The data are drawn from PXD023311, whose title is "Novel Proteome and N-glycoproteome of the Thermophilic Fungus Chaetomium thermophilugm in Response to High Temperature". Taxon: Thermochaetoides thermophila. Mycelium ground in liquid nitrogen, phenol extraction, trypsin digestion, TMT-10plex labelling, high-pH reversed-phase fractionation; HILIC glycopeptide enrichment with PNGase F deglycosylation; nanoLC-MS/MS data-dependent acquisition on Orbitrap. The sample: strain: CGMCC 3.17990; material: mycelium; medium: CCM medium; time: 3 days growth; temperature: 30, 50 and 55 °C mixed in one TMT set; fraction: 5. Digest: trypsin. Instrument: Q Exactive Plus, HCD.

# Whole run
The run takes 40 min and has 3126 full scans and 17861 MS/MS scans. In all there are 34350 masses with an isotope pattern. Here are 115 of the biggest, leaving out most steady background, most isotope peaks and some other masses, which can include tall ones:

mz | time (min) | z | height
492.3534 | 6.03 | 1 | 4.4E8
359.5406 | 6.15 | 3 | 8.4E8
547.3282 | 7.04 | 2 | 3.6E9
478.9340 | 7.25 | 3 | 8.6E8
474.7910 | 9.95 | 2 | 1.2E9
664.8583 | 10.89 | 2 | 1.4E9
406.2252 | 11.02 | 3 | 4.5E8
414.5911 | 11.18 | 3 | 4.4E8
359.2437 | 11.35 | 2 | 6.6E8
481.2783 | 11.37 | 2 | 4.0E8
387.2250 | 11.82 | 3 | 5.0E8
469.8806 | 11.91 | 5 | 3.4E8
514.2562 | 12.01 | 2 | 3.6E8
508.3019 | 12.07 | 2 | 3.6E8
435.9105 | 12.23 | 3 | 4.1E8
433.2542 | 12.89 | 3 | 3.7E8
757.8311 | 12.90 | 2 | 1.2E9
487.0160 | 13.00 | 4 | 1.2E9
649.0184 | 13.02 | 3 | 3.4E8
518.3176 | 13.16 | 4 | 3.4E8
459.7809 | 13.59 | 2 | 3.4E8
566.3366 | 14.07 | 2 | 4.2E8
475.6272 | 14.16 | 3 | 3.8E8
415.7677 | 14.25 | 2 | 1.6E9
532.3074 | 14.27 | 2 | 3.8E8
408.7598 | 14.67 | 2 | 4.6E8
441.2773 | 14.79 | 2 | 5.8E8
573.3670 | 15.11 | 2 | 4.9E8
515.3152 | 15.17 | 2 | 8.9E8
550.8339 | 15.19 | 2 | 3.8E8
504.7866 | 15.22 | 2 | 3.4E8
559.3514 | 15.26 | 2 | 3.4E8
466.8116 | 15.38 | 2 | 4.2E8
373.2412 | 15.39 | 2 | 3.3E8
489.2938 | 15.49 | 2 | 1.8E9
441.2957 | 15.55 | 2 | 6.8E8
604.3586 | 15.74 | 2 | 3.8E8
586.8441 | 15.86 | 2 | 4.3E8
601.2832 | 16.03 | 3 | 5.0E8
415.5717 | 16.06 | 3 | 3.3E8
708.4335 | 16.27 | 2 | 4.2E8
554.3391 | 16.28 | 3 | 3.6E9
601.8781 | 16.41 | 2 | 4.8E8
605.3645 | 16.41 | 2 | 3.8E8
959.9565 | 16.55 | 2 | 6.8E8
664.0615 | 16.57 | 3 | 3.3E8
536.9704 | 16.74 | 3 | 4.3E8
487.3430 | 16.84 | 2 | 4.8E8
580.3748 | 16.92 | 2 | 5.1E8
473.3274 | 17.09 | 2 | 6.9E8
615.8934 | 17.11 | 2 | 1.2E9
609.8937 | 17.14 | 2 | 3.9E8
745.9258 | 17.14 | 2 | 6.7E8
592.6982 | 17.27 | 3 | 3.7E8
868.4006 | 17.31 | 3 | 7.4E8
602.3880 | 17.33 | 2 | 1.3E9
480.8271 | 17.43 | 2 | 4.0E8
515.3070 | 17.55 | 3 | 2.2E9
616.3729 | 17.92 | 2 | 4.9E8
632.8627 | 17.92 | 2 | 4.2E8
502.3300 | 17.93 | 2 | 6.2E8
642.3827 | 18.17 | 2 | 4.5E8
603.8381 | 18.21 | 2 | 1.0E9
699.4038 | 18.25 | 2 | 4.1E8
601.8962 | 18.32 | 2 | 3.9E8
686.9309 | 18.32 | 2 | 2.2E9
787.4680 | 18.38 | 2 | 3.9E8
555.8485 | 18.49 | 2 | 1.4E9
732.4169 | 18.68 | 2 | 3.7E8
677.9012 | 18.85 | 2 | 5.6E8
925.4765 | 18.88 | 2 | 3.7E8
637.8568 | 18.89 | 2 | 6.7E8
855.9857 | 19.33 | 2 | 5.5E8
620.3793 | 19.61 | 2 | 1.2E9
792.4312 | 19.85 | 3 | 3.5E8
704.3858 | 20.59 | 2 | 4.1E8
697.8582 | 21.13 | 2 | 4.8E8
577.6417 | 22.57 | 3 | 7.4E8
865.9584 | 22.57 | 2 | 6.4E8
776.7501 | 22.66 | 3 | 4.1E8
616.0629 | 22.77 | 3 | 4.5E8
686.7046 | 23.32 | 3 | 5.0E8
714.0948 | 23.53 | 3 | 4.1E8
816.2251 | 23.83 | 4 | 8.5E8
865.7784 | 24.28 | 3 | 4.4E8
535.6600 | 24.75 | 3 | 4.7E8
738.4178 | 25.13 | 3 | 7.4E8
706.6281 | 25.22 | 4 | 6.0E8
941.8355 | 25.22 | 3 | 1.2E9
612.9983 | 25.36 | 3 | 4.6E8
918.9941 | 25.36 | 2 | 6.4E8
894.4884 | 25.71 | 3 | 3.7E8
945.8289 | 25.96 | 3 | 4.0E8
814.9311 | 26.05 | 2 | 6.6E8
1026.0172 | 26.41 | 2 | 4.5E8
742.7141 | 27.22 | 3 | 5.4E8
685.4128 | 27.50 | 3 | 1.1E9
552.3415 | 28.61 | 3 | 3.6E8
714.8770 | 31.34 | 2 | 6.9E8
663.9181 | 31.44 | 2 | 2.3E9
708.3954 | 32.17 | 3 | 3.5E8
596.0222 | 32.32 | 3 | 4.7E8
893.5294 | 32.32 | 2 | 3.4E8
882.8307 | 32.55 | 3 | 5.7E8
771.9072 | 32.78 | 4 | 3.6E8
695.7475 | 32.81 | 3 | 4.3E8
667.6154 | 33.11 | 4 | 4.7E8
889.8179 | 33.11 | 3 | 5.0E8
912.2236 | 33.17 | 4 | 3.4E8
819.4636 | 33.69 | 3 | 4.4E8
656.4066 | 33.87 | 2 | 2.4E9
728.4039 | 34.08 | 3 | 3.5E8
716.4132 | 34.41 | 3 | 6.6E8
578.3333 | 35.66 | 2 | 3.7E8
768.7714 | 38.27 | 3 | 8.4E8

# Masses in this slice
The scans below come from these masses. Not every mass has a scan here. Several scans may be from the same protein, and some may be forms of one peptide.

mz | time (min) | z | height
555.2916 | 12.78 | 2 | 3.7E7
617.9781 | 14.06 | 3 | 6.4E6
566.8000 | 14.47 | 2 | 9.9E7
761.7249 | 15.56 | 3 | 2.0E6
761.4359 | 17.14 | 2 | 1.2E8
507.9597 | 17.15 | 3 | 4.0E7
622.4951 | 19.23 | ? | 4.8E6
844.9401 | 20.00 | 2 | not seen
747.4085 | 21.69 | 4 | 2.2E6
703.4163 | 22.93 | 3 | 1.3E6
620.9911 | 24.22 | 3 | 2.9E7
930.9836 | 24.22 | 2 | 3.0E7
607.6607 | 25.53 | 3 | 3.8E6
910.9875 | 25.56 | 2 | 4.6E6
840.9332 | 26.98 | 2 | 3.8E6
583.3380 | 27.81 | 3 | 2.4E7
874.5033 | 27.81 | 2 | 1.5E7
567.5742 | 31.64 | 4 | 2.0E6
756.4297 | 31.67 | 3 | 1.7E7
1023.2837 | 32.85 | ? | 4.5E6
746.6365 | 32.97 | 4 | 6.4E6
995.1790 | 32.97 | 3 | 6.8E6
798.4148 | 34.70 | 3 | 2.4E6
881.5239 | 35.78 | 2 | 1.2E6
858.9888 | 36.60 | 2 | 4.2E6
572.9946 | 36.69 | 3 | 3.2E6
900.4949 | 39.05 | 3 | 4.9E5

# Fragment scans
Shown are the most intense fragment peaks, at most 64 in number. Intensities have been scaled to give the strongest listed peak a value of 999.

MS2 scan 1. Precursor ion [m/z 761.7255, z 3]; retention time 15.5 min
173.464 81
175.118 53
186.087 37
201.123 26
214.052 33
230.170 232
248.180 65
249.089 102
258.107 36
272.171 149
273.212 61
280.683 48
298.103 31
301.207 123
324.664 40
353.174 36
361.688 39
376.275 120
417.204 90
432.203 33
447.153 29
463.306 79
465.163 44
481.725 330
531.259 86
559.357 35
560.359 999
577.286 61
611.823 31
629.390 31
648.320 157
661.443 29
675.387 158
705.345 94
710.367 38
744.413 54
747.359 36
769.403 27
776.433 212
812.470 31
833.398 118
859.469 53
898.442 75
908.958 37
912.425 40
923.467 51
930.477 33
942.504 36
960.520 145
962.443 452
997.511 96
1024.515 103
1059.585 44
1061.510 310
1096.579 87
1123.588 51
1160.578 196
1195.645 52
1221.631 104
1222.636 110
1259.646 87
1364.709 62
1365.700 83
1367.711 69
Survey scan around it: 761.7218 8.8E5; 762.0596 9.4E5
Candidate peptides: {"[TMT6plex]-AM[Oxidation]EAGQEVVVTM[Oxidation]TDPSK[TMT6plex]": 0.99}
Peak identities: y1 +K[TMT6plex] 376.275 | y2 +S 463.306 | y3 +P 560.359 | y3(2+) 280.683 | y4 +D 675.387 | y5 +T 776.433 | y6 +M[Oxidation] 923.467 | y7 +T 1024.515 | y8 +V 1123.588 | b1 +[TMT6plex]-A 301.207 | b3 +M[Oxidation]E 577.286 | b4 +A 648.320 | b5 +G 705.345 | b6 +Q 833.398 | b7 +E 962.443 | b8 +V 1061.510 | b9 +V 1160.578 | b10 +V 1259.646 | y3-NH3(2+) 272.171 | y6-CH4SO 859.469 | y7-CH4SO 960.520 | y8-CH4SO 1059.585 | b6-CH4SO 769.403 | b7-CH4SO 898.442 | b8-CH4SO 997.511 | b9-CH4SO 1096.579 | b10-CH4SO 1195.645 | a1 273.212 | internal-GQ 186.087 | internal-VT 201.123 | internal-TM[Oxidation] 249.089 | internal-QE 258.107 | internal-TM[Oxidation]TD 465.163 | cleaved tag 230.170

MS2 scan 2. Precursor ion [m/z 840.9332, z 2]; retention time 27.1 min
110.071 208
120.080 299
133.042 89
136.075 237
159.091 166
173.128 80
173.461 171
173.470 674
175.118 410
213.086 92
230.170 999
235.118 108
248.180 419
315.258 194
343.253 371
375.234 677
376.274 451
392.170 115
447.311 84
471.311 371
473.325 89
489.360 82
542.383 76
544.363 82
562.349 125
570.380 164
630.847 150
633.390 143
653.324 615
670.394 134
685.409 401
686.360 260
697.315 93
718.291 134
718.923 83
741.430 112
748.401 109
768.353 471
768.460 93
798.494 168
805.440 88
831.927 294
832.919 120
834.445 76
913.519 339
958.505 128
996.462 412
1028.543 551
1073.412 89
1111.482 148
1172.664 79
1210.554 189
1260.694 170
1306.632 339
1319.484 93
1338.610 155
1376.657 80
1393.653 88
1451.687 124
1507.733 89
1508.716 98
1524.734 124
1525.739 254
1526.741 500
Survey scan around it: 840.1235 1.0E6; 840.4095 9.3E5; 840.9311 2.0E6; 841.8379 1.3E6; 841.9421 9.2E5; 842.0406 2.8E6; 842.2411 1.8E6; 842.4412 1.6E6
Candidate peptides: {"[TMT6plex]-LQVDLDDYDSIR": 0.99}
Peak identities: y1 +R 175.118 | y3 +SI 375.234 | y5 +YD 653.324 | y6 +D 768.353 | y8 +LD 996.462 | y9 +D 1111.482 | y10 +V 1210.554 | y11 +Q 1338.610 | b1 +[TMT6plex]-L 343.253 | b2 +Q 471.311 | b3 +V 570.380 | b4 +D 685.409 | b5 +L 798.494 | b6 +D 913.519 | b7 +D 1028.543 | b9 +YD 1306.632 | b10 +S 1393.653 | a1 315.258 | a3 542.383 | precursor-H2O(2+) 831.927 | imm Y 136.075 | cleaved tag 230.170

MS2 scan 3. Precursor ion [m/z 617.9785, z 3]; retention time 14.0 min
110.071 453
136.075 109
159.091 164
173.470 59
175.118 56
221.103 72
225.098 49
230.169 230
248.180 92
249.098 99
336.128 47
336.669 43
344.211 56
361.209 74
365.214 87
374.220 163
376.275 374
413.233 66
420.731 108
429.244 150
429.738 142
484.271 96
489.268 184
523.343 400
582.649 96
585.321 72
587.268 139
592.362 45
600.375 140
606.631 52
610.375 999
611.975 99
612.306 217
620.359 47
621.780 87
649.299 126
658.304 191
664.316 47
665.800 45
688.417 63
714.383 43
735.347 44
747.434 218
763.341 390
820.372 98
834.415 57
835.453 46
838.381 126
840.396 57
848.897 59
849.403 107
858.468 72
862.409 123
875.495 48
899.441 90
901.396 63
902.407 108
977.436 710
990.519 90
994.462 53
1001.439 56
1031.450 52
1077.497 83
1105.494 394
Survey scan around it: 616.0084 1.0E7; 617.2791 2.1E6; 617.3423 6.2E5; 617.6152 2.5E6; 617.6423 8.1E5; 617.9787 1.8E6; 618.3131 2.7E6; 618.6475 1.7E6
Candidate peptides: {"[TMT6plex]-MQC[Carbamidomethyl]NVDQHSFK[TMT6plex]": 0.99}
Peak identities: y1 +K[TMT6plex] 376.275 | y2 +F 523.343 | y3 +S 610.375 | y4 +H 747.434 | y4(2+) 374.220 | y5 +Q 875.495 | y6 +D 990.519 | b1 +[TMT6plex]-M 361.209 | b2 +Q 489.268 | b3 +C[Carbamidomethyl] 649.299 | b4 +N 763.341 | b5 +V 862.409 | b6 +D 977.436 | b7 +Q 1105.494 | b8(2+) +H 621.780 | y3-H2O 592.362 | y4-H2O(2+) 365.214 | y5-NH3 858.468 | y5-H2O(2+) 429.244 | y5-NH3(2+) 429.738 | a4 735.347 | a5 834.415 | a7 1077.497 | precursor-H2O(3+) 611.975 | precursor-NH3(3+) 612.306 | internal-HS 225.098 | imm H 110.071 | cleaved tag 230.169

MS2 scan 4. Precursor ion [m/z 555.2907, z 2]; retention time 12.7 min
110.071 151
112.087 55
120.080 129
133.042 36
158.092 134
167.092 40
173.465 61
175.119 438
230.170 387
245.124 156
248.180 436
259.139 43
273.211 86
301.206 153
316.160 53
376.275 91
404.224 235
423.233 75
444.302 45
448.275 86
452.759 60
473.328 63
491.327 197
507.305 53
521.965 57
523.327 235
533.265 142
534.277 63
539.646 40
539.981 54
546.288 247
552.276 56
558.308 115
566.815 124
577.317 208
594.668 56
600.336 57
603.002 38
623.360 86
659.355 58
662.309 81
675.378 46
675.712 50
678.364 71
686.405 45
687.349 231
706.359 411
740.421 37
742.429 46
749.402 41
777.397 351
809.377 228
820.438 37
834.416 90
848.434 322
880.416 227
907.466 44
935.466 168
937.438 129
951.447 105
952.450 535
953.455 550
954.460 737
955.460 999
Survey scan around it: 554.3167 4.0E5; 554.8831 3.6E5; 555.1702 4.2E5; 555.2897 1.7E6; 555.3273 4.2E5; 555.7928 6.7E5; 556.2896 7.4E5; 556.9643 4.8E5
Candidate peptides: {"[TMT6plex]-AFEEAASR": 0.99}
Peak identities: y1 +R 175.119 | y4 +AAS 404.224 | y5 +E 533.265 | y6 +E 662.309 | y7 +F 809.377 | b1 +[TMT6plex]-A 301.206 | b2 +F 448.275 | b3 +E 577.317 | b4 +E 706.359 | b5 +A 777.397 | b6 +A 848.434 | b7 +S 935.466 | y1-NH3 158.092 | y2-NH3 245.124 | y3-NH3 316.160 | a1 273.211 | a4 678.364 | a5 749.402 | a6 820.438 | a7 907.466 | precursor-H2O(2+) 546.288 | imm R-NH3 112.087 | imm F 120.080 | cleaved tag 230.170

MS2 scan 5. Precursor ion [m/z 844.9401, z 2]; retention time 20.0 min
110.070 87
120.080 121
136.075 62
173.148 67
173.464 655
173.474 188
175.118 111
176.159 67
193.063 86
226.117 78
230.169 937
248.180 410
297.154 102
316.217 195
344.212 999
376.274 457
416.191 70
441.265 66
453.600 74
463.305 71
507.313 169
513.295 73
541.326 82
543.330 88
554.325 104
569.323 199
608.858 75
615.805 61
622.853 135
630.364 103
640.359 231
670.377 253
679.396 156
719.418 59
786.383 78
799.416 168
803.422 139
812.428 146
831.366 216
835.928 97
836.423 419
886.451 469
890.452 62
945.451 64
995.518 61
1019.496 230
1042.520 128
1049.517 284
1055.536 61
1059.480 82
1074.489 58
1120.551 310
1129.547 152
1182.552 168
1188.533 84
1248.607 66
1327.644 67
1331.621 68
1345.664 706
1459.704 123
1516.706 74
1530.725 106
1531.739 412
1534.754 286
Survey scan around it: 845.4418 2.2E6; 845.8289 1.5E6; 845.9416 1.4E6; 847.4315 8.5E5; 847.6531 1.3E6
Candidate peptides: {"[TMT6plex]-NPQAYSEYMK[TMT6plex]": 0.99}
Peak identities: y1 +K[TMT6plex] 376.274 | y2 +M 507.313 | y3 +Y 670.377 | y4 +E 799.416 | y5 +S 886.451 | y6 +Y 1049.517 | y7 +A 1120.551 | y8 +Q 1248.607 | y9 +P 1345.664 | b1 +[TMT6plex]-N 344.212 | b2 +P 441.265 | b3 +Q 569.323 | b4 +A 640.359 | b5 +Y 803.422 | b6 +S 890.452 | b7 +E 1019.496 | b8 +Y 1182.552 | y8-H2O(2+) 615.805 | y9-H2O 1327.644 | a1 316.217 | a3 541.326 | precursor-H2O(2+) 835.928 | precursor-NH3(2+) 836.423 | internal-PQ 226.117 | internal-PQA 297.154 | imm Y 136.075 | cleaved tag 230.169

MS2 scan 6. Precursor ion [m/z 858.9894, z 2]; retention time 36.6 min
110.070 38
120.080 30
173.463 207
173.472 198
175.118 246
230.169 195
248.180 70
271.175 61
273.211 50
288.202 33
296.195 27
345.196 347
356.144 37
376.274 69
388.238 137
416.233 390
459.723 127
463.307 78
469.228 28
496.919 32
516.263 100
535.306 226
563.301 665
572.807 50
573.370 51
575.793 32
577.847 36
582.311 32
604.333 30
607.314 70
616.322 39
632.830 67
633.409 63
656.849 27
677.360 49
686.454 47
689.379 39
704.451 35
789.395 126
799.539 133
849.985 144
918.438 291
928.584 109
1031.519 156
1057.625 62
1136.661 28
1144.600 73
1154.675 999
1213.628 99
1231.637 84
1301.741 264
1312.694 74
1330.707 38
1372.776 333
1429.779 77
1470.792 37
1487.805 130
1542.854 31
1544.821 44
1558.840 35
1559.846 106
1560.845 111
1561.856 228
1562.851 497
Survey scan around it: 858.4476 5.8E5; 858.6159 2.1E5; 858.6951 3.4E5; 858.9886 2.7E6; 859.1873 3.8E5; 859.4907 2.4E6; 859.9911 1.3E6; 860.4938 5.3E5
Candidate peptides: {"[TMT6plex]-DAFPEELLSVVLR": 0.99}
Peak identities: y1 +R 175.118 | y2 +L 288.202 | y5 +SVV 573.370 | y6 +L 686.454 | y7 +L 799.539 | y8 +E 928.584 | y9 +E 1057.625 | y10 +P 1154.675 | y10(2+) 577.847 | y11 +F 1301.741 | y12 +A 1372.776 | b1 +[TMT6plex]-D 345.196 | b2 +A 416.233 | b3 +F 563.301 | b5 +PE 789.395 | b6 +E 918.438 | b7 +L 1031.519 | b8 +L 1144.600 | b9 +S 1231.637 | b10 +V 1330.707 | b11 +V 1429.779 | b12 +L 1542.854 | y2-NH3 271.175 | y10-H2O 1136.661 | b9-H2O 1213.628 | b10-H2O 1312.694 | a2 388.238 | a3 535.306 | precursor-H2O(2+) 849.985 | internal-PEE 356.144 | internal-PEEL 469.228 | internal-PEELL 582.311 | imm F 120.080 | cleaved tag 230.169

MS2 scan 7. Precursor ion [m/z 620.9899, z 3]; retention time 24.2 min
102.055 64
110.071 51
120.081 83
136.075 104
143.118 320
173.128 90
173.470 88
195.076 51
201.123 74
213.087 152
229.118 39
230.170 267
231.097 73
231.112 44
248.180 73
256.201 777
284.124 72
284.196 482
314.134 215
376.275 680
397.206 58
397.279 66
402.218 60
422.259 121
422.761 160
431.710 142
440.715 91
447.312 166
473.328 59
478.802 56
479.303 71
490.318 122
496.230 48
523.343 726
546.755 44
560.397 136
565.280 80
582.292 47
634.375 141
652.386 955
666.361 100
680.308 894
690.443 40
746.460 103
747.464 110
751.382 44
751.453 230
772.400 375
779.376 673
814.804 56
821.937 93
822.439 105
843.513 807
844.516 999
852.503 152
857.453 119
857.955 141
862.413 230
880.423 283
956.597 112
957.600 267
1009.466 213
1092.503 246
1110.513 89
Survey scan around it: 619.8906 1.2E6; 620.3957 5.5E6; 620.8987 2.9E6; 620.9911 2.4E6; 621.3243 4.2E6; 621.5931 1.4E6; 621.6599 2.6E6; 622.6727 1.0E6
Candidate peptides: {"[TMT6plex]-GDYDVTETVEFK[TMT6plex]": 0.99}
Peak identities: y1 +K[TMT6plex] 376.275 | y2 +F 523.343 | y3 +E 652.386 | y4 +V 751.453 | y5 +T 852.503 | b2 +[TMT6plex]-GD 402.218 | b3 +Y 565.280 | b4 +D 680.308 | b5 +V 779.376 | b6 +T 880.423 | b7 +E 1009.466 | b8 +T 1110.513 | y3-H2O 634.375 | b6-H2O 862.413 | b8-H2O 1092.503 | a5 751.382 | internal-VT-CO 173.128 | internal-VT 201.123 | internal-TE-H2O 213.087 | internal-VE 229.118 | internal-TE 231.097 | imm E 102.055 | imm F 120.081 | imm Y 136.075 | cleaved tag 230.170

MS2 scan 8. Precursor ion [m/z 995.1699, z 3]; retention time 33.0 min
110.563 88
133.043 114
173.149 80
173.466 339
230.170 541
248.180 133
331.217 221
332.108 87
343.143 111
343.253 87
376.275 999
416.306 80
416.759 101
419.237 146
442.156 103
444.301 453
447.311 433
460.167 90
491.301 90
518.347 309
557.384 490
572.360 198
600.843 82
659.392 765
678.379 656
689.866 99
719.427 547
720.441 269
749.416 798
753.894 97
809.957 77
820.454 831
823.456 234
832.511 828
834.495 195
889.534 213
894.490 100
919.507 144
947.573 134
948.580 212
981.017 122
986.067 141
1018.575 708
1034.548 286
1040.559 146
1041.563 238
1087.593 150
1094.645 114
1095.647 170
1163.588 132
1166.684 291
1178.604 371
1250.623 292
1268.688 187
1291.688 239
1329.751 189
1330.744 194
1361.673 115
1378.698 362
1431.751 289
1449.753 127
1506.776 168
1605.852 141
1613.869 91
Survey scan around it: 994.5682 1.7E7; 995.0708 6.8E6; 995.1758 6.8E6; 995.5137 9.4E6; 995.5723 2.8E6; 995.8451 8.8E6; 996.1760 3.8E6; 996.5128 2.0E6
Candidate peptides: {"[TMT6plex]-ITQFIGEC[Carbamidomethyl]LSAGVQSEDVAAC[Carbamidomethyl]AAK[TMT6plex]": 0.90}
Peak identities: y1 +K[TMT6plex] 376.275 | y2 +A 447.311 | y3 +A 518.347 | y4 +C[Carbamidomethyl] 678.379 | y5 +A 749.416 | y6 +A 820.454 | y8 +DV 1034.548 | y9 +E 1163.588 | y10 +S 1250.623 | b1 +[TMT6plex]-I 343.253 | b2 +T 444.301 | b3 +Q 572.360 | b4 +F 719.427 | b5 +I 832.511 | b6 +G 889.534 | b7 +E 1018.575 | b8 +C[Carbamidomethyl] 1178.604 | b9 +L 1291.688 | b11 +SA 1449.753 | b12 +G 1506.776 | b13 +V 1605.852 | b11-H2O 1431.751 | a2 416.306 | internal-SED 332.108 | internal-QSED 460.167 | imm C(cam) 133.043 | cleaved tag 230.170
Probable co-eluting peptide: [TMT6plex]-TLLYGGIFAYPADK[TMT6plex] [z=2] - y2 491.301 | b3 557.384 | y4 659.392 | b6 834.495 | b7 947.573 | y7 1040.559 | b8 1094.645

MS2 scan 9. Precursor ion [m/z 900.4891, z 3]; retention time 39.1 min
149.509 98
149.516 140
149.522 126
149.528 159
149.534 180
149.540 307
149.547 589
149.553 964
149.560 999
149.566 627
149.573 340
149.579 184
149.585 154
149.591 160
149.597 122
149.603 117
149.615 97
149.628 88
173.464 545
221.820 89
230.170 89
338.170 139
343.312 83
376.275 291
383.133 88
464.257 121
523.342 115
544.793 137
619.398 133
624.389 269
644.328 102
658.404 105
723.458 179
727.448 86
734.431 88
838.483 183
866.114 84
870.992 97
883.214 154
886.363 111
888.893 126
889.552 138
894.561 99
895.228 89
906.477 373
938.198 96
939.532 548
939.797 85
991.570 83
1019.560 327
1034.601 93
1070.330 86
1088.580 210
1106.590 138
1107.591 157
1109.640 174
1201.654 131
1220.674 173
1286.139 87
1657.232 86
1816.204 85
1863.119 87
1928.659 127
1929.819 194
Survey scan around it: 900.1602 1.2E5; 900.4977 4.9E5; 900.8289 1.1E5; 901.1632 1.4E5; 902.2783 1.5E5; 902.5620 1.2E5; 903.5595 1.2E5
Candidate peptides: unassigned
Part of the spectrum fits: [TMT6plex]-LYLDDGISLNQQGITDVTFK[TMT6plex] [z=3] - y1 376.275 | y2 523.342 | b3 619.398 | y3 624.389 | y4 723.458 | b4 734.431 | y5 838.483 | b6 906.477 | y6 939.532 | b7 1019.560 | b8 1106.590 | y8 1109.640

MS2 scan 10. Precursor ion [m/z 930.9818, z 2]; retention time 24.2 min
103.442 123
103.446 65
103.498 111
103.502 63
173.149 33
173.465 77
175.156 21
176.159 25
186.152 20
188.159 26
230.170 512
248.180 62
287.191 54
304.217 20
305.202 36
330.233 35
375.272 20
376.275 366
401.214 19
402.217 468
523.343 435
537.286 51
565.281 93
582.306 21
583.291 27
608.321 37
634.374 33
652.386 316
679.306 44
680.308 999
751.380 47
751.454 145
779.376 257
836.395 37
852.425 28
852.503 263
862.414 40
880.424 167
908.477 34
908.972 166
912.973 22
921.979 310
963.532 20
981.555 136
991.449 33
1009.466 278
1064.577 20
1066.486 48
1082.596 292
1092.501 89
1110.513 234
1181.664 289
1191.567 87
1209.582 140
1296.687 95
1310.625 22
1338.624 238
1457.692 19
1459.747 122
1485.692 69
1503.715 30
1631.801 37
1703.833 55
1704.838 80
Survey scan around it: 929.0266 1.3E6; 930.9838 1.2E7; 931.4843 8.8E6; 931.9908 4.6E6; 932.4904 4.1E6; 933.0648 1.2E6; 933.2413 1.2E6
The same neutral mass as scan 7, at another charge and at about the same time. Shared peaks include that scan's b6, b7, b8, y1, y2, y3, y4 and y5.
Candidate peptides: {"[TMT6plex]-GDYDVTETVEFK[TMT6plex]": 0.99}
Peak identities: y1 +K[TMT6plex] 376.275 | y2 +F 523.343 | y3 +E 652.386 | y4 +V 751.454 | y5 +T 852.503 | y7 +TE 1082.596 | y8 +V 1181.664 | y9 +D 1296.687 | y10 +Y 1459.747 | b1 +[TMT6plex]-G 287.191 | b2 +D 402.217 | b3 +Y 565.281 | b4 +D 680.308 | b5 +V 779.376 | b6 +T 880.424 | b7 +E 1009.466 | b8 +T 1110.513 | b9 +V 1209.582 | b10 +E 1338.624 | b11 +F 1485.692 | y3-H2O 634.374 | y6-H2O 963.532 | y7-H2O 1064.577 | b6-H2O 862.414 | b7-H2O 991.449 | b8-H2O 1092.501 | b9-H2O 1191.567 | a3 537.286 | a5 751.380 | a6 852.425 | a10 1310.625 | a11 1457.692 | precursor-H2O(2+) 921.979 | cleaved tag 230.170

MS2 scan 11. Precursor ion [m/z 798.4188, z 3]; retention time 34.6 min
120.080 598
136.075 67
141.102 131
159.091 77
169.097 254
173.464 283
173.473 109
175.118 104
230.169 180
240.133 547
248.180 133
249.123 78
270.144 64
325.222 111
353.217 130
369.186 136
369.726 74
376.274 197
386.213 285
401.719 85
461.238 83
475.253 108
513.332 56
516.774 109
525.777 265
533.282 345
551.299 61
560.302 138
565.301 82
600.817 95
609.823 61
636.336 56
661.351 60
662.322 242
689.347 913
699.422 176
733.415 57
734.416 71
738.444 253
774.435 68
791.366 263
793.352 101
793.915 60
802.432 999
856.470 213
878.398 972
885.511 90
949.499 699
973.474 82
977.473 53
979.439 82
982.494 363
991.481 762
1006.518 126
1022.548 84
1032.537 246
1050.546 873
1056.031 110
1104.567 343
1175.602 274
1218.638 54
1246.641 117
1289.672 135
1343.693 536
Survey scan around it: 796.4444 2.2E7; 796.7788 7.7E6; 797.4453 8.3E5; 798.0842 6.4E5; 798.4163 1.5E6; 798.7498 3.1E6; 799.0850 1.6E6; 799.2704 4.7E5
Candidate peptides: {"[TMT6plex]-AC[Carbamidomethyl]VEIFTPAAILSEEFPNR": 0.99}
Peak identities: y1 +R 175.118 | y3 +PN 386.213 | y4 +F 533.282 | y5 +E 662.322 | y6 +E 791.366 | y7 +S 878.398 | y8 +L 991.481 | y9 +I 1104.567 | y10 +A 1175.602 | y11 +A 1246.641 | y12 +P 1343.693 | b2 +[TMT6plex]-AC[Carbamidomethyl] 461.238 | b3 +V 560.302 | b4 +E 689.347 | b5 +I 802.432 | b6 +F 949.499 | b7 +T 1050.546 | b9 +PA 1218.638 | b10 +A 1289.672 | y3-NH3 369.186 | y8-H2O 973.474 | b7-H2O 1032.537 | a4 661.351 | a5 774.435 | a7 1022.548 | internal-PA-CO 141.102 | internal-PA 169.097 | internal-PAA 240.133 | internal-FT 249.123 | internal-TPA 270.144 | internal-PAAI 353.217 | imm F 120.080 | cleaved tag 230.169

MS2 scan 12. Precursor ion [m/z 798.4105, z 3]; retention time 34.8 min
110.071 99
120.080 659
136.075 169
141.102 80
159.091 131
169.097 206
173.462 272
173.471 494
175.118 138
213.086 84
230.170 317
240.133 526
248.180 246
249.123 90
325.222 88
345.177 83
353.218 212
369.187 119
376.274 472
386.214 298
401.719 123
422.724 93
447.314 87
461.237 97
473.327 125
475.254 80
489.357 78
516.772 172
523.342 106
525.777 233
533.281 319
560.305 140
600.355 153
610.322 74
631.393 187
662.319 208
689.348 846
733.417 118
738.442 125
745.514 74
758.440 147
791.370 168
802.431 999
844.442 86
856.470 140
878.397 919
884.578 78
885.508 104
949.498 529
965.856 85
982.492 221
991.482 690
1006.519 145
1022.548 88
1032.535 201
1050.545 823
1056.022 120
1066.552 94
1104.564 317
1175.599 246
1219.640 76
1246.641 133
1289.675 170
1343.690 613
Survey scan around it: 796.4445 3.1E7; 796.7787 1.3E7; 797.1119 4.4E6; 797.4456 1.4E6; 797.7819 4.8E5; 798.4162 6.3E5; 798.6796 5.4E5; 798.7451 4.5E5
The same precursor as scan 11 and at about the same time. Recurring here: that scan's y5, y6, y7, y8, y9, y10, y11 and y12.
Candidate peptides: {"[TMT6plex]-AC[Carbamidomethyl]VEIFTPAAILSEEFPNR": 0.90}
Peak identities: y1 +R 175.118 | y3 +PN 386.214 | y4 +F 533.281 | y5 +E 662.319 | y6 +E 791.370 | y7 +S 878.397 | y8 +L 991.482 | y9 +I 1104.564 | y10 +A 1175.599 | y11 +A 1246.641 | y12 +P 1343.690 | b2 +[TMT6plex]-AC[Carbamidomethyl] 461.237 | b3 +V 560.305 | b4 +E 689.348 | b5 +I 802.431 | b6 +F 949.498 | b7 +T 1050.545 | b10 +PAA 1289.675 | y3-NH3 369.187 | y15-NH3(2+) 844.442 | b7-H2O 1032.535 | a7 1022.548 | internal-PA-CO 141.102 | internal-PA 169.097 | internal-PAA 240.133 | internal-FT 249.123 | internal-PAAI 353.218 | imm F 120.080 | cleaved tag 230.170

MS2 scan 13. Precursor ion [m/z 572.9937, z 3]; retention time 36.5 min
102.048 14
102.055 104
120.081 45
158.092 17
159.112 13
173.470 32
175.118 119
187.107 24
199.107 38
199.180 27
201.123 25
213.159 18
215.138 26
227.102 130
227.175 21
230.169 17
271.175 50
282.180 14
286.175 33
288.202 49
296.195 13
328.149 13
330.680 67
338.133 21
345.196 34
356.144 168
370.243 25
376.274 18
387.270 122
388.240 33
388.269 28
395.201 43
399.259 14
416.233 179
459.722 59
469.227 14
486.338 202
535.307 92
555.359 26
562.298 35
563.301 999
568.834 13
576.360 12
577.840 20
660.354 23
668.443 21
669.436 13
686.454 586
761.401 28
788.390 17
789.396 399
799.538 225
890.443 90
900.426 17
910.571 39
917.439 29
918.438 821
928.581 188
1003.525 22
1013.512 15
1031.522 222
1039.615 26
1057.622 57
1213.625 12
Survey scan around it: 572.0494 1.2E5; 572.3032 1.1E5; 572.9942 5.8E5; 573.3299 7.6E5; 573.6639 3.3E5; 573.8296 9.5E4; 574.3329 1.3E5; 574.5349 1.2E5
The same neutral mass as scan 6, in a different charge state and at about the same time. The peaks in common include that scan's b7, y1, y2, y6, y7, y8, y9 and y10(2+).
Candidate peptides: {"[TMT6plex]-DAFPEELLSVVLR": 0.99}
Peak identities: y1 +R 175.118 | y2 +L 288.202 | y3 +V 387.270 | y4 +V 486.338 | y6 +LS 686.454 | y7 +L 799.538 | y8 +E 928.581 | y9 +E 1057.622 | y10(2+) +P 577.840 | b1 +[TMT6plex]-D 345.196 | b2 +A 416.233 | b3 +F 563.301 | b4 +P 660.354 | b5 +E 789.396 | b6 +E 918.438 | b7 +L 1031.522 | y1-NH3 158.092 | y2-NH3 271.175 | y3-NH3 370.243 | y5-H2O 555.359 | y6-H2O 668.443 | y8-H2O 910.571 | y9-H2O 1039.615 | y10-H2O(2+) 568.834 | b6-H2O 900.426 | b7-H2O 1013.512 | b9-H2O 1213.625 | a2 388.240 | a3 535.307 | a5 761.401 | a6 890.443 | a7 1003.525 | internal-SV-CO 159.112 | internal-SV 187.107 | internal-PE-CO 199.107 | internal-LL-CO 199.180 | internal-LS 201.123 | internal-VL 213.159 | internal-PE 227.102 | internal-LL 227.175 | internal-SVV 286.175 | internal-PEE-H2O 338.133 | internal-PEE 356.144 | internal-LSVV 399.259 | internal-PEEL 469.227 | imm E 102.055 | imm F 120.081 | cleaved tag 230.169

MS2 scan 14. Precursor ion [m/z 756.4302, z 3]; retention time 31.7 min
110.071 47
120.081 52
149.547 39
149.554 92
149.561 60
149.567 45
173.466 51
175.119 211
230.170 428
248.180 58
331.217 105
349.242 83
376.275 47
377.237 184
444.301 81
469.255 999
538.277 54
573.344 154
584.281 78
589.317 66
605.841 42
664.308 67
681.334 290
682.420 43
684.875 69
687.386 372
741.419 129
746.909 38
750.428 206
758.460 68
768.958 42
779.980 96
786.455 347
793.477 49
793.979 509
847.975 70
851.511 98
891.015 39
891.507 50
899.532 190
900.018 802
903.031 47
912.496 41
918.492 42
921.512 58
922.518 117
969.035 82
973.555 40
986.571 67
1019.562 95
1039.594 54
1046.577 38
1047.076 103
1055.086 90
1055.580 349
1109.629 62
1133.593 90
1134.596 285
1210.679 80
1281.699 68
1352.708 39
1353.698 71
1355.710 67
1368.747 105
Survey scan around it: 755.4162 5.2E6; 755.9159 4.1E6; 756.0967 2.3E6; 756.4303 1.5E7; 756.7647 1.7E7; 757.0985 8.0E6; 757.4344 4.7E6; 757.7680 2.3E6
Candidate peptides: {"[TMT6plex]-TLENVLSATAK[TMT6plex]PN[Deamidated]FFR": 0.99}
Peak identities: y1 +R 175.119 | y3 +FF 469.255 | y4 +N[Deamidated] 584.281 | y5 +P 681.334 | y7 +AK[TMT6plex] 1109.629 | y8 +T 1210.679 | y8(2+) 605.841 | y10 +SA 1368.747 | y10(2+) 684.875 | y11(2+) +L 741.419 | y13(2+) +NV 847.975 | y14(2+) +E 912.496 | y15(2+) +L 969.035 | b1 +[TMT6plex]-T 331.217 | b2 +L 444.301 | b3 +E 573.344 | b4 +N 687.386 | b5 +V 786.455 | b6 +L 899.532 | b7 +S 986.571 | b11(2+) 793.979 | b13(2+) +PN[Deamidated] 900.018 | b14(2+) +F 973.555 | b15(2+) +F 1047.076 | y5-NH3 664.308 | b8-H2O 1039.594 | b13-H2O(2+) 891.015 | b13-NH3(2+) 891.507 | a5 758.460 | precursor-H2O(3+) 750.428 | imm F 120.081 | cleaved tag 230.170

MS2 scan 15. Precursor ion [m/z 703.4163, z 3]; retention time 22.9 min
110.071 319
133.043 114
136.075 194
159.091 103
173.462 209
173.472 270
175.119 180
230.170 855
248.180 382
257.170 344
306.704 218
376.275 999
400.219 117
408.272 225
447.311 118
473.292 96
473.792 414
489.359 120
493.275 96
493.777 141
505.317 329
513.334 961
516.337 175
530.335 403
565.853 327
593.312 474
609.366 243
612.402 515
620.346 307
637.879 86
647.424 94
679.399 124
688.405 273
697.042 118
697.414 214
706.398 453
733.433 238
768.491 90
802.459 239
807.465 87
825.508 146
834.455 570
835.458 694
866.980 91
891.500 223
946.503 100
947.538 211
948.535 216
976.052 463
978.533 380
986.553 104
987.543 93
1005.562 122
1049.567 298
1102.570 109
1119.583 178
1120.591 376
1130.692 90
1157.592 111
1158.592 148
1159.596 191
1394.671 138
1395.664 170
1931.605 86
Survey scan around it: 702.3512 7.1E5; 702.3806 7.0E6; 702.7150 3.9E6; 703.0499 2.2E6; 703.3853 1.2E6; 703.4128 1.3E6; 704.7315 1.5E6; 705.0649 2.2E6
Candidate peptides: {"[TMT6plex]-VK[TMT6plex]EMIASGTLDEK[TMT6plex]": 0.90}
Peak identities: y1 +K[TMT6plex] 376.275 | y2 +E 505.317 | y3 +D 620.346 | y4 +L 733.433 | y6 +GT 891.500 | y7 +S 978.533 | y8 +A 1049.567 | b3(2+) +[TMT6plex]-VK[TMT6plex]E 408.272 | b4(2+) +M 473.792 | b5(2+) +I 530.335 | b6 +A 1130.692 | b6(2+) 565.853 | b7(2+) +S 609.366 | b8(2+) +G 637.879 | b9(2+) +T 688.405 | b11(2+) +LD 802.459 | b12(2+) +E 866.980 | b9-H2O(2+) 679.399 | precursor-H2O(3+) 697.414 | cleaved tag 230.170

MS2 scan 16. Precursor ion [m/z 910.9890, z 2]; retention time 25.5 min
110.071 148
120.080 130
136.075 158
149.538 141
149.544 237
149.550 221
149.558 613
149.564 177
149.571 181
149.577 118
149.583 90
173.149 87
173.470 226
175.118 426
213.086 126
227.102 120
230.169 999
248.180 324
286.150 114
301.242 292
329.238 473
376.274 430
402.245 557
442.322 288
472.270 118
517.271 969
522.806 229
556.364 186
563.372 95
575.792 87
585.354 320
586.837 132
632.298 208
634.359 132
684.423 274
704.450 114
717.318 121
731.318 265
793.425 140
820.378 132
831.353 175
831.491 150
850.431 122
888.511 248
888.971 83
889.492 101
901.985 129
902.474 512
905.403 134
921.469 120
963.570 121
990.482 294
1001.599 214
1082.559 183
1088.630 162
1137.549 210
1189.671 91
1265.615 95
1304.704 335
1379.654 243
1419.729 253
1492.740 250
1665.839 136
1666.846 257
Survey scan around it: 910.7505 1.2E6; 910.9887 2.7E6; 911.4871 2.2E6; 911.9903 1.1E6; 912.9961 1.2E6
Candidate peptides: {"[TMT6plex]-VLNQFGLSTN[Deamidated]DVQR": 0.99}
Peak identities: y1 +R 175.118 | y3 +VQ 402.245 | y4 +D 517.271 | y5 +N[Deamidated] 632.298 | y7 +ST 820.378 | y9 +GL 990.482 | y10 +F 1137.549 | y11 +Q 1265.615 | y12 +N 1379.654 | y13 +L 1492.740 | b1 +[TMT6plex]-V 329.238 | b2 +L 442.322 | b3 +N 556.364 | b4 +Q 684.423 | b5 +F 831.491 | b6 +G 888.511 | b7 +L 1001.599 | b8 +S 1088.630 | b9 +T 1189.671 | b10 +N[Deamidated] 1304.704 | b11 +D 1419.729 | y2-NH3 286.150 | a1 301.242 | precursor-H2O(2+) 901.985 | precursor-NH3(2+) 902.474 | imm F 120.080 | cleaved tag 230.169

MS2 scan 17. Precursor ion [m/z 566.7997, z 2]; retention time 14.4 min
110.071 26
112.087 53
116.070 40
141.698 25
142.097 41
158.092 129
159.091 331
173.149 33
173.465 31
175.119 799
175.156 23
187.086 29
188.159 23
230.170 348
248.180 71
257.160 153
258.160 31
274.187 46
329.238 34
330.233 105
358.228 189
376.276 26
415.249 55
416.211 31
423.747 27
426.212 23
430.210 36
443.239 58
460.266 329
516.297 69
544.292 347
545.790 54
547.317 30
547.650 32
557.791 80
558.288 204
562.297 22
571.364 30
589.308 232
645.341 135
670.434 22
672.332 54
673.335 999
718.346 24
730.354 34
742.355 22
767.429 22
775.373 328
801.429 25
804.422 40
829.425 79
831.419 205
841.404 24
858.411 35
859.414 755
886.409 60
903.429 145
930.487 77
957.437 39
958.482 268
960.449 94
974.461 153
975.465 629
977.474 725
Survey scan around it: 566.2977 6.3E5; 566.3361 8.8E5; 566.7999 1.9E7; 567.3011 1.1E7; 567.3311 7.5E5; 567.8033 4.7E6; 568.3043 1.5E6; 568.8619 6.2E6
Candidate peptides: {"[TMT6plex]-QGEEWVR": 0.99}
Peak identities: y1 +R 175.119 | y2 +V 274.187 | y3 +W 460.266 | y4 +E 589.308 | y5 +E 718.346 | y6 +G 775.373 | b1 +[TMT6plex]-Q 358.228 | b2 +G 415.249 | b3 +E 544.292 | b4 +E 673.335 | b5 +W 859.414 | b6 +V 958.482 | y1-NH3 158.092 | y2-NH3 257.160 | y3-NH3 443.239 | b5-H2O 841.404 | a1 330.233 | a3 516.297 | a4 645.341 | a5 831.419 | a6 930.487 | precursor-H2O(2+) 557.791 | precursor-NH3(2+) 558.288 | imm R-NH3 112.087 | imm W 159.091 | cleaved tag 230.170
Probable co-eluting peptide: [TMT6plex]-VLEVSSNR [z=2] - y5 562.297 | b3 571.364 | b4 670.434 | y7 804.422

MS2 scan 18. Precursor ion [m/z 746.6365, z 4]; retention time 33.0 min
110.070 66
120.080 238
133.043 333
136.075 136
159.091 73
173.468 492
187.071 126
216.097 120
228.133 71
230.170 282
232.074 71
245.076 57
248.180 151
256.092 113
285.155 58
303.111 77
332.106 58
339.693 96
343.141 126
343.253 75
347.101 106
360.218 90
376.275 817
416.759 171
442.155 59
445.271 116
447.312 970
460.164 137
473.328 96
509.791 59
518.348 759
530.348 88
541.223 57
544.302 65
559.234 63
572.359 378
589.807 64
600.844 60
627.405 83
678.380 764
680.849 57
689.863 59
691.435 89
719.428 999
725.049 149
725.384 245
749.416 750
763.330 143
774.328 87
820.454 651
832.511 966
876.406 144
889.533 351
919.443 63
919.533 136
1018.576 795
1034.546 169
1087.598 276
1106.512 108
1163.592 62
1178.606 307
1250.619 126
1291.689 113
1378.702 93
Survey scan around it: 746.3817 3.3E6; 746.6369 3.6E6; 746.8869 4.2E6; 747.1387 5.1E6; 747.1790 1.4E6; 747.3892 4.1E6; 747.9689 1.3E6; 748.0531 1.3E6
Same neutral mass as scan 8, in a different charge state and at about the same time. The peaks in common include scan 8's y2, y3, y4, y5, y6, y8, y9 and y10.
Candidate peptides: {"[TMT6plex]-ITQFIGEC[Carbamidomethyl]LSAGVQSEDVAAC[Carbamidomethyl]AAK[TMT6plex]": 0.99}
Peak identities: y1 +K[TMT6plex] 376.275 | y2 +A 447.312 | y3 +A 518.348 | y4 +C[Carbamidomethyl] 678.380 | y4(2+) 339.693 | y5 +A 749.416 | y6 +A 820.454 | y8 +DV 1034.546 | y9 +E 1163.592 | y10 +S 1250.619 | b1 +[TMT6plex]-I 343.253 | b3 +TQ 572.359 | b4 +F 719.428 | b5 +I 832.511 | b6 +G 889.533 | b7 +E 1018.576 | b8 +C[Carbamidomethyl] 1178.606 | b9 +L 1291.689 | a4 691.435 | internal-GE 187.071 | internal-QS 216.097 | internal-VQ 228.133 | internal-AC[Carbamidomethyl] 232.074 | internal-ED 245.076 | internal-GVQ 285.155 | internal-AAC[Carbamidomethyl] 303.111 | internal-SED 332.106 | internal-GEC[Carbamidomethyl] 347.101 | internal-QSED 460.164 | imm F 120.080 | imm C(cam) 133.043 | cleaved tag 230.170

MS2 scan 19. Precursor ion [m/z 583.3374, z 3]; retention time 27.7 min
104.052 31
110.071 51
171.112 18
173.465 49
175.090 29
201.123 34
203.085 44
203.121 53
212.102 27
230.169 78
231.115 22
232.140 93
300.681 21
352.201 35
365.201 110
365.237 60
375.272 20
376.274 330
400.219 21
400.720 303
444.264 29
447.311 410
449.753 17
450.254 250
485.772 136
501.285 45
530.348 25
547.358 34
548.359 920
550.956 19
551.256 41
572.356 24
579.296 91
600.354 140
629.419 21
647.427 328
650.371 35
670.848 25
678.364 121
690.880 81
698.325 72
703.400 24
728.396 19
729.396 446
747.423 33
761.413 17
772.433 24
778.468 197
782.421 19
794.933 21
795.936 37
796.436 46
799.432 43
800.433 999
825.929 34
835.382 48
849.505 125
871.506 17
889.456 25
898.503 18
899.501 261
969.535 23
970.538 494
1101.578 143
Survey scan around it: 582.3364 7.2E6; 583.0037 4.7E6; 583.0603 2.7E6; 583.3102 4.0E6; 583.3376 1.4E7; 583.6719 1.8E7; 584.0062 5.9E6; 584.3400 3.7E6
Candidate peptides: {"[TMT6plex]-VDGVEAVAMVTAK[TMT6plex]": 0.99}
Peak identities: y1 +K[TMT6plex] 376.274 | y2 +A 447.311 | y3 +T 548.359 | y4 +V 647.427 | y5 +M 778.468 | y6 +A 849.505 | b2 +[TMT6plex]-VD 444.264 | b3 +G 501.285 | b4 +V 600.354 | b5 +E 729.396 | b6 +A 800.433 | b7 +V 899.501 | b8 +A 970.538 | b9 +M 1101.578 | y3-H2O 530.348 | y4-H2O 629.419 | b6-H2O 782.421 | a4 572.356 | a6 772.433 | a7 871.506 | internal-AV 171.112 | internal-AM-CO 175.090 | internal-VT 201.123 | internal-AM 203.085 | internal-MV-CO 203.121 | internal-MV 231.115 | imm M 104.052 | cleaved tag 230.169

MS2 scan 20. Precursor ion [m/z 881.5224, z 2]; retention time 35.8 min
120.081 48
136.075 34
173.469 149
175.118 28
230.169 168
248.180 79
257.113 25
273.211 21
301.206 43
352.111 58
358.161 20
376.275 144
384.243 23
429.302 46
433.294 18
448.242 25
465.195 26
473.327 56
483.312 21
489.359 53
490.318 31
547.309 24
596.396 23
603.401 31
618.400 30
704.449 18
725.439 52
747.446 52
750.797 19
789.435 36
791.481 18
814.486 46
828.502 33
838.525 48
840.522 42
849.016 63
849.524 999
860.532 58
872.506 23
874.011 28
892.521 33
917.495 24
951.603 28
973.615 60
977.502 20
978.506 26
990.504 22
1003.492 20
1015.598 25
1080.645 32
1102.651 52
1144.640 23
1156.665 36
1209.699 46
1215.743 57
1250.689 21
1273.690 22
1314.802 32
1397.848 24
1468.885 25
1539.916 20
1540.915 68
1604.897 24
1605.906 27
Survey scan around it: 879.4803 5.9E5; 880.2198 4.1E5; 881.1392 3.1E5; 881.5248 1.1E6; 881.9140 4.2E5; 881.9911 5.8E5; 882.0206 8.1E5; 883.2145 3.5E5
Candidate peptides: {"[TMT6plex]-AM[Oxidation]VLELLEELK[TMT6plex]": 0.99}
Peak identities: y1 +K[TMT6plex] 376.275 | y2 +L 489.359 | y3 +E 618.400 | y4 +E 747.446 | y5 +L 860.532 | y6 +L 973.615 | y7 +E 1102.651 | y8 +L 1215.743 | y9 +V 1314.802 | b1 +[TMT6plex]-A 301.206 | b2 +M[Oxidation] 448.242 | b3 +V 547.309 | b5 +LE 789.435 | b7 +LL 1015.598 | b8 +E 1144.640 | b9 +E 1273.690 | y10-CH4SO 1397.848 | b2-CH4SO 384.243 | b3-CH4SO 483.312 | b4-CH4SO 596.396 | b5-CH4SO 725.439 | b6-CH4SO 838.525 | b7-CH4SO 951.603 | b8-CH4SO 1080.645 | a1 273.211 | precursor-CH4SO(2+) 849.524 | cleaved tag 230.169

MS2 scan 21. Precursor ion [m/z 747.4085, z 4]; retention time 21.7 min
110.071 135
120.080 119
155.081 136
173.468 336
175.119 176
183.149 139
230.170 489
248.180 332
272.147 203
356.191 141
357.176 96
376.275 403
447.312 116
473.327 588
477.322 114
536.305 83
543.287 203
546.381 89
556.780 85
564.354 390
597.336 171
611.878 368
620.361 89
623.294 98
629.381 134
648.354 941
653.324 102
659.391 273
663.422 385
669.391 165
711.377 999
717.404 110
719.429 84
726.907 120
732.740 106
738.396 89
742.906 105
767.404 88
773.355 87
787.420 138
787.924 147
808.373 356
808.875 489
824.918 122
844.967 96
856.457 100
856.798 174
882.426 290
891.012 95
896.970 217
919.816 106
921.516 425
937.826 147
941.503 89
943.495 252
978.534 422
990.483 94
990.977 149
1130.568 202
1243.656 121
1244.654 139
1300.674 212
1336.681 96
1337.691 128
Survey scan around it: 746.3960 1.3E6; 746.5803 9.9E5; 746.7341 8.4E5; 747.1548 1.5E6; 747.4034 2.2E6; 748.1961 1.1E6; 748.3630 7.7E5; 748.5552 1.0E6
Candidate peptides: no confident match

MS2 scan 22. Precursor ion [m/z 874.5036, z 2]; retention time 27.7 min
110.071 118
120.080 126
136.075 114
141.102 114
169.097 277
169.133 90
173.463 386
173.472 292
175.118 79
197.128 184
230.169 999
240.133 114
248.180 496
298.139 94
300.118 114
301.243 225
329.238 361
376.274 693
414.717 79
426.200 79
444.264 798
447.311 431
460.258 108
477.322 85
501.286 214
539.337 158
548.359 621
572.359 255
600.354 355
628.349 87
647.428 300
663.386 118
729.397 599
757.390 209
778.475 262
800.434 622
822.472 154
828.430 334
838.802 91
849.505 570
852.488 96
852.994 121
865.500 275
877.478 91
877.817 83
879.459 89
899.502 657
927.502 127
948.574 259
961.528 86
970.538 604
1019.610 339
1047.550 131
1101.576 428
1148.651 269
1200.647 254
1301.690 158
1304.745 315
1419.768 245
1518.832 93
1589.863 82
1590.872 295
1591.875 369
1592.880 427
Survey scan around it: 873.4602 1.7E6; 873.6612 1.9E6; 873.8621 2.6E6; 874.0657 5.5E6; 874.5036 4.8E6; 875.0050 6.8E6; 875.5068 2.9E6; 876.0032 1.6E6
The same neutral mass as scan 19, at another charge and at about the same time. The peaks in common include scan 19's b8, b9, y1, y2, y3, y4, y5 and y6.
Candidate peptides: {"[TMT6plex]-VDGVEAVAMVTAK[TMT6plex]": 0.99}
Peak identities: y1 +K[TMT6plex] 376.274 | y2 +A 447.311 | y3 +T 548.359 | y4 +V 647.428 | y5 +M 778.475 | y6 +A 849.505 | y7 +V 948.574 | y8 +A 1019.610 | y9 +E 1148.651 | y11 +GV 1304.745 | y12 +D 1419.768 | b1 +[TMT6plex]-V 329.238 | b2 +D 444.264 | b3 +G 501.286 | b4 +V 600.354 | b5 +E 729.397 | b6 +A 800.434 | b7 +V 899.502 | b8 +A 970.538 | b9 +M 1101.576 | b10 +V 1200.647 | b11 +T 1301.690 | a1 301.243 | a4 572.359 | precursor-H2O(2+) 865.500 | cleaved tag 230.169

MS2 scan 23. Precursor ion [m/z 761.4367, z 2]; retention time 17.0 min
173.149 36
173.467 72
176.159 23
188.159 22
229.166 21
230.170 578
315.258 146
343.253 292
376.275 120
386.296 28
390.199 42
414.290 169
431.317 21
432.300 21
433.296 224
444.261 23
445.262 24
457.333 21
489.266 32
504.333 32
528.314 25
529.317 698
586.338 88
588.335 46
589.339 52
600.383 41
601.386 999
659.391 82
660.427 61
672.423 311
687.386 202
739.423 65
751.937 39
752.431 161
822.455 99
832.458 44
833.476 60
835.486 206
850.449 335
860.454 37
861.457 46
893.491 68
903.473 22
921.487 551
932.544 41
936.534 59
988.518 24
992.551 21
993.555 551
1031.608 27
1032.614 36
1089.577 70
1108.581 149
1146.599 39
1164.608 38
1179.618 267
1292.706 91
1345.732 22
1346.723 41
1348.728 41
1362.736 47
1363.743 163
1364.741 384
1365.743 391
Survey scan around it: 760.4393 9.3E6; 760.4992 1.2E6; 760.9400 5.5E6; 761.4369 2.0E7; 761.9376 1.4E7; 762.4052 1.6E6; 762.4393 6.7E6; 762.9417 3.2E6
Candidate peptides: {"[TMT6plex]-LADGTYAPAGK[TMT6plex]": 0.99}
Peak identities: y1 +K[TMT6plex] 376.275 | y2 +G 433.296 | y3 +A 504.333 | y4 +P 601.386 | y5 +A 672.423 | y6 +Y 835.486 | y7 +T 936.534 | y8 +G 993.555 | y9 +D 1108.581 | y10 +A 1179.618 | b1 +[TMT6plex]-L 343.253 | b2 +A 414.290 | b3 +D 529.317 | b4 +G 586.338 | b5 +T 687.386 | b6 +Y 850.449 | b7 +A 921.487 | b9 +PA 1089.577 | b10 +G 1146.599 | b7-H2O 903.473 | a1 315.258 | a2 386.296 | a5 659.391 | a6 822.455 | a7 893.491 | precursor-H2O(2+) 752.431 | cleaved tag 230.170

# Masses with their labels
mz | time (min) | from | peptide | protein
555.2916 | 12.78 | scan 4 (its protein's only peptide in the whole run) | [TMT6plex]-AFEEAASR | NAD(P)-binding domain-containing protein (G0S4W4) (rests on one peptide)
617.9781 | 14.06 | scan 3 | [TMT6plex]-MQC[Carbamidomethyl]NVDQHSFK[TMT6plex] | Mannan endo-1,6-alpha-mannosidase (G0RXS3)
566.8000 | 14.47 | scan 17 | [TMT6plex]-QGEEWVR | Serine-type endopeptidase-like protein (G0S8P3)
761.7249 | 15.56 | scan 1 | [TMT6plex]-AM[Oxidation]EAGQEVVVTM[Oxidation]TDPSK[TMT6plex] | Serine-type endopeptidase-like protein (G0S8P3)
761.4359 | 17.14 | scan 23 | [TMT6plex]-LADGTYAPAGK[TMT6plex] | Serine-type endopeptidase-like protein (G0S8P3)
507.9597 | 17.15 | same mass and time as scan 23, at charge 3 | [TMT6plex]-LADGTYAPAGK[TMT6plex] | Serine-type endopeptidase-like protein (G0S8P3)
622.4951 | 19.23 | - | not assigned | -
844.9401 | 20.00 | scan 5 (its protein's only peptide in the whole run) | [TMT6plex]-NPQAYSEYMK[TMT6plex] | Nudix hydrolase domain-containing protein (G0S626) (rests on one peptide)
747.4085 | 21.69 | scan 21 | not assigned | -
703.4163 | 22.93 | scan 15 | [TMT6plex]-VK[TMT6plex]EMIASGTLDEK[TMT6plex] | Importin N-terminal domain-containing protein (G0SB02)
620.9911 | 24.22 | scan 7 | [TMT6plex]-GDYDVTETVEFK[TMT6plex] | Serine-type endopeptidase-like protein (G0S8P3)
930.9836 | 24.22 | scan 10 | [TMT6plex]-GDYDVTETVEFK[TMT6plex] | Serine-type endopeptidase-like protein (G0S8P3)
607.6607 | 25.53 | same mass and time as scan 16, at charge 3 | [TMT6plex]-VLNQFGLSTN[Deamidated]DVQR | acetyl-CoA C-acyltransferase (G0S994)
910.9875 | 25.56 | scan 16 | [TMT6plex]-VLNQFGLSTN[Deamidated]DVQR | acetyl-CoA C-acyltransferase (G0S994)
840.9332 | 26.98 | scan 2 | [TMT6plex]-LQVDLDDYDSIR | Mannan endo-1,6-alpha-mannosidase (G0RXS3)
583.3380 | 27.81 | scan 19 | [TMT6plex]-VDGVEAVAMVTAK[TMT6plex] | Serine-type endopeptidase-like protein (G0S8P3)
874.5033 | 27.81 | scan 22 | [TMT6plex]-VDGVEAVAMVTAK[TMT6plex] | Serine-type endopeptidase-like protein (G0S8P3)
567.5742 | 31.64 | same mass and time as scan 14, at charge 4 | [TMT6plex]-TLENVLSATAK[TMT6plex]PN[Deamidated]FFR | Serine-type endopeptidase-like protein (G0S8P3)
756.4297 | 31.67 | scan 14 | [TMT6plex]-TLENVLSATAK[TMT6plex]PN[Deamidated]FFR | Serine-type endopeptidase-like protein (G0S8P3)
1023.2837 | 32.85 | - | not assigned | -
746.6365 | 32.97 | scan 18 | [TMT6plex]-ITQFIGEC[Carbamidomethyl]LSAGVQSEDVAAC[Carbamidomethyl]AAK[TMT6plex] | Importin N-terminal domain-containing protein (G0SB02)
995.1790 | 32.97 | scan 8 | [TMT6plex]-ITQFIGEC[Carbamidomethyl]LSAGVQSEDVAAC[Carbamidomethyl]AAK[TMT6plex] | Importin N-terminal domain-containing protein (G0SB02)
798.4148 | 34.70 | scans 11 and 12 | [TMT6plex]-AC[Carbamidomethyl]VEIFTPAAILSEEFPNR | Importin N-terminal domain-containing protein (G0SB02)
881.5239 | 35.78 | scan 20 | [TMT6plex]-AM[Oxidation]VLELLEELK[TMT6plex] | Importin N-terminal domain-containing protein (G0SB02)
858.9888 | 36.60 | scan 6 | [TMT6plex]-DAFPEELLSVVLR | acetyl-CoA C-acyltransferase (G0S994)
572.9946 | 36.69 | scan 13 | [TMT6plex]-DAFPEELLSVVLR | acetyl-CoA C-acyltransferase (G0S994)
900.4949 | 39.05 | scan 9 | not assigned | -

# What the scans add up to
- Scans 1, 7, 10, 14, 17, 19, 22 and 23: 6 peptides of Serine-type endopeptidase-like protein (CTHT_0039850, G0S8P3, Chaetomium thermophilum). These scans cover residues 439-475, 559-574, 849-859 and 877-888 of its 919 residues.
- Scans 2 and 3: 2 peptides of Mannan endo-1,6-alpha-mannosidase (CTHT_0000200, G0RXS3, Chaetomium thermophilum). These scans cover residues 29-40 and 318-328 of its 473 residues.
- Scans 6, 13 and 16: 2 peptides of acetyl-CoA C-acyltransferase (CTHT_0045020, G0S994, Chaetomium thermophilum). These scans cover residues 39-51 and 322-335 of its 419 residues.
- Scans 8, 11, 12, 15, 18 and 20: 4 peptides of Importin N-terminal domain-containing protein (CTHT_0048410, G0SB02, Chaetomium thermophilum). These scans cover residues 193-211, 228-251, 658-670 and 1209-1219 of its 1283 residues.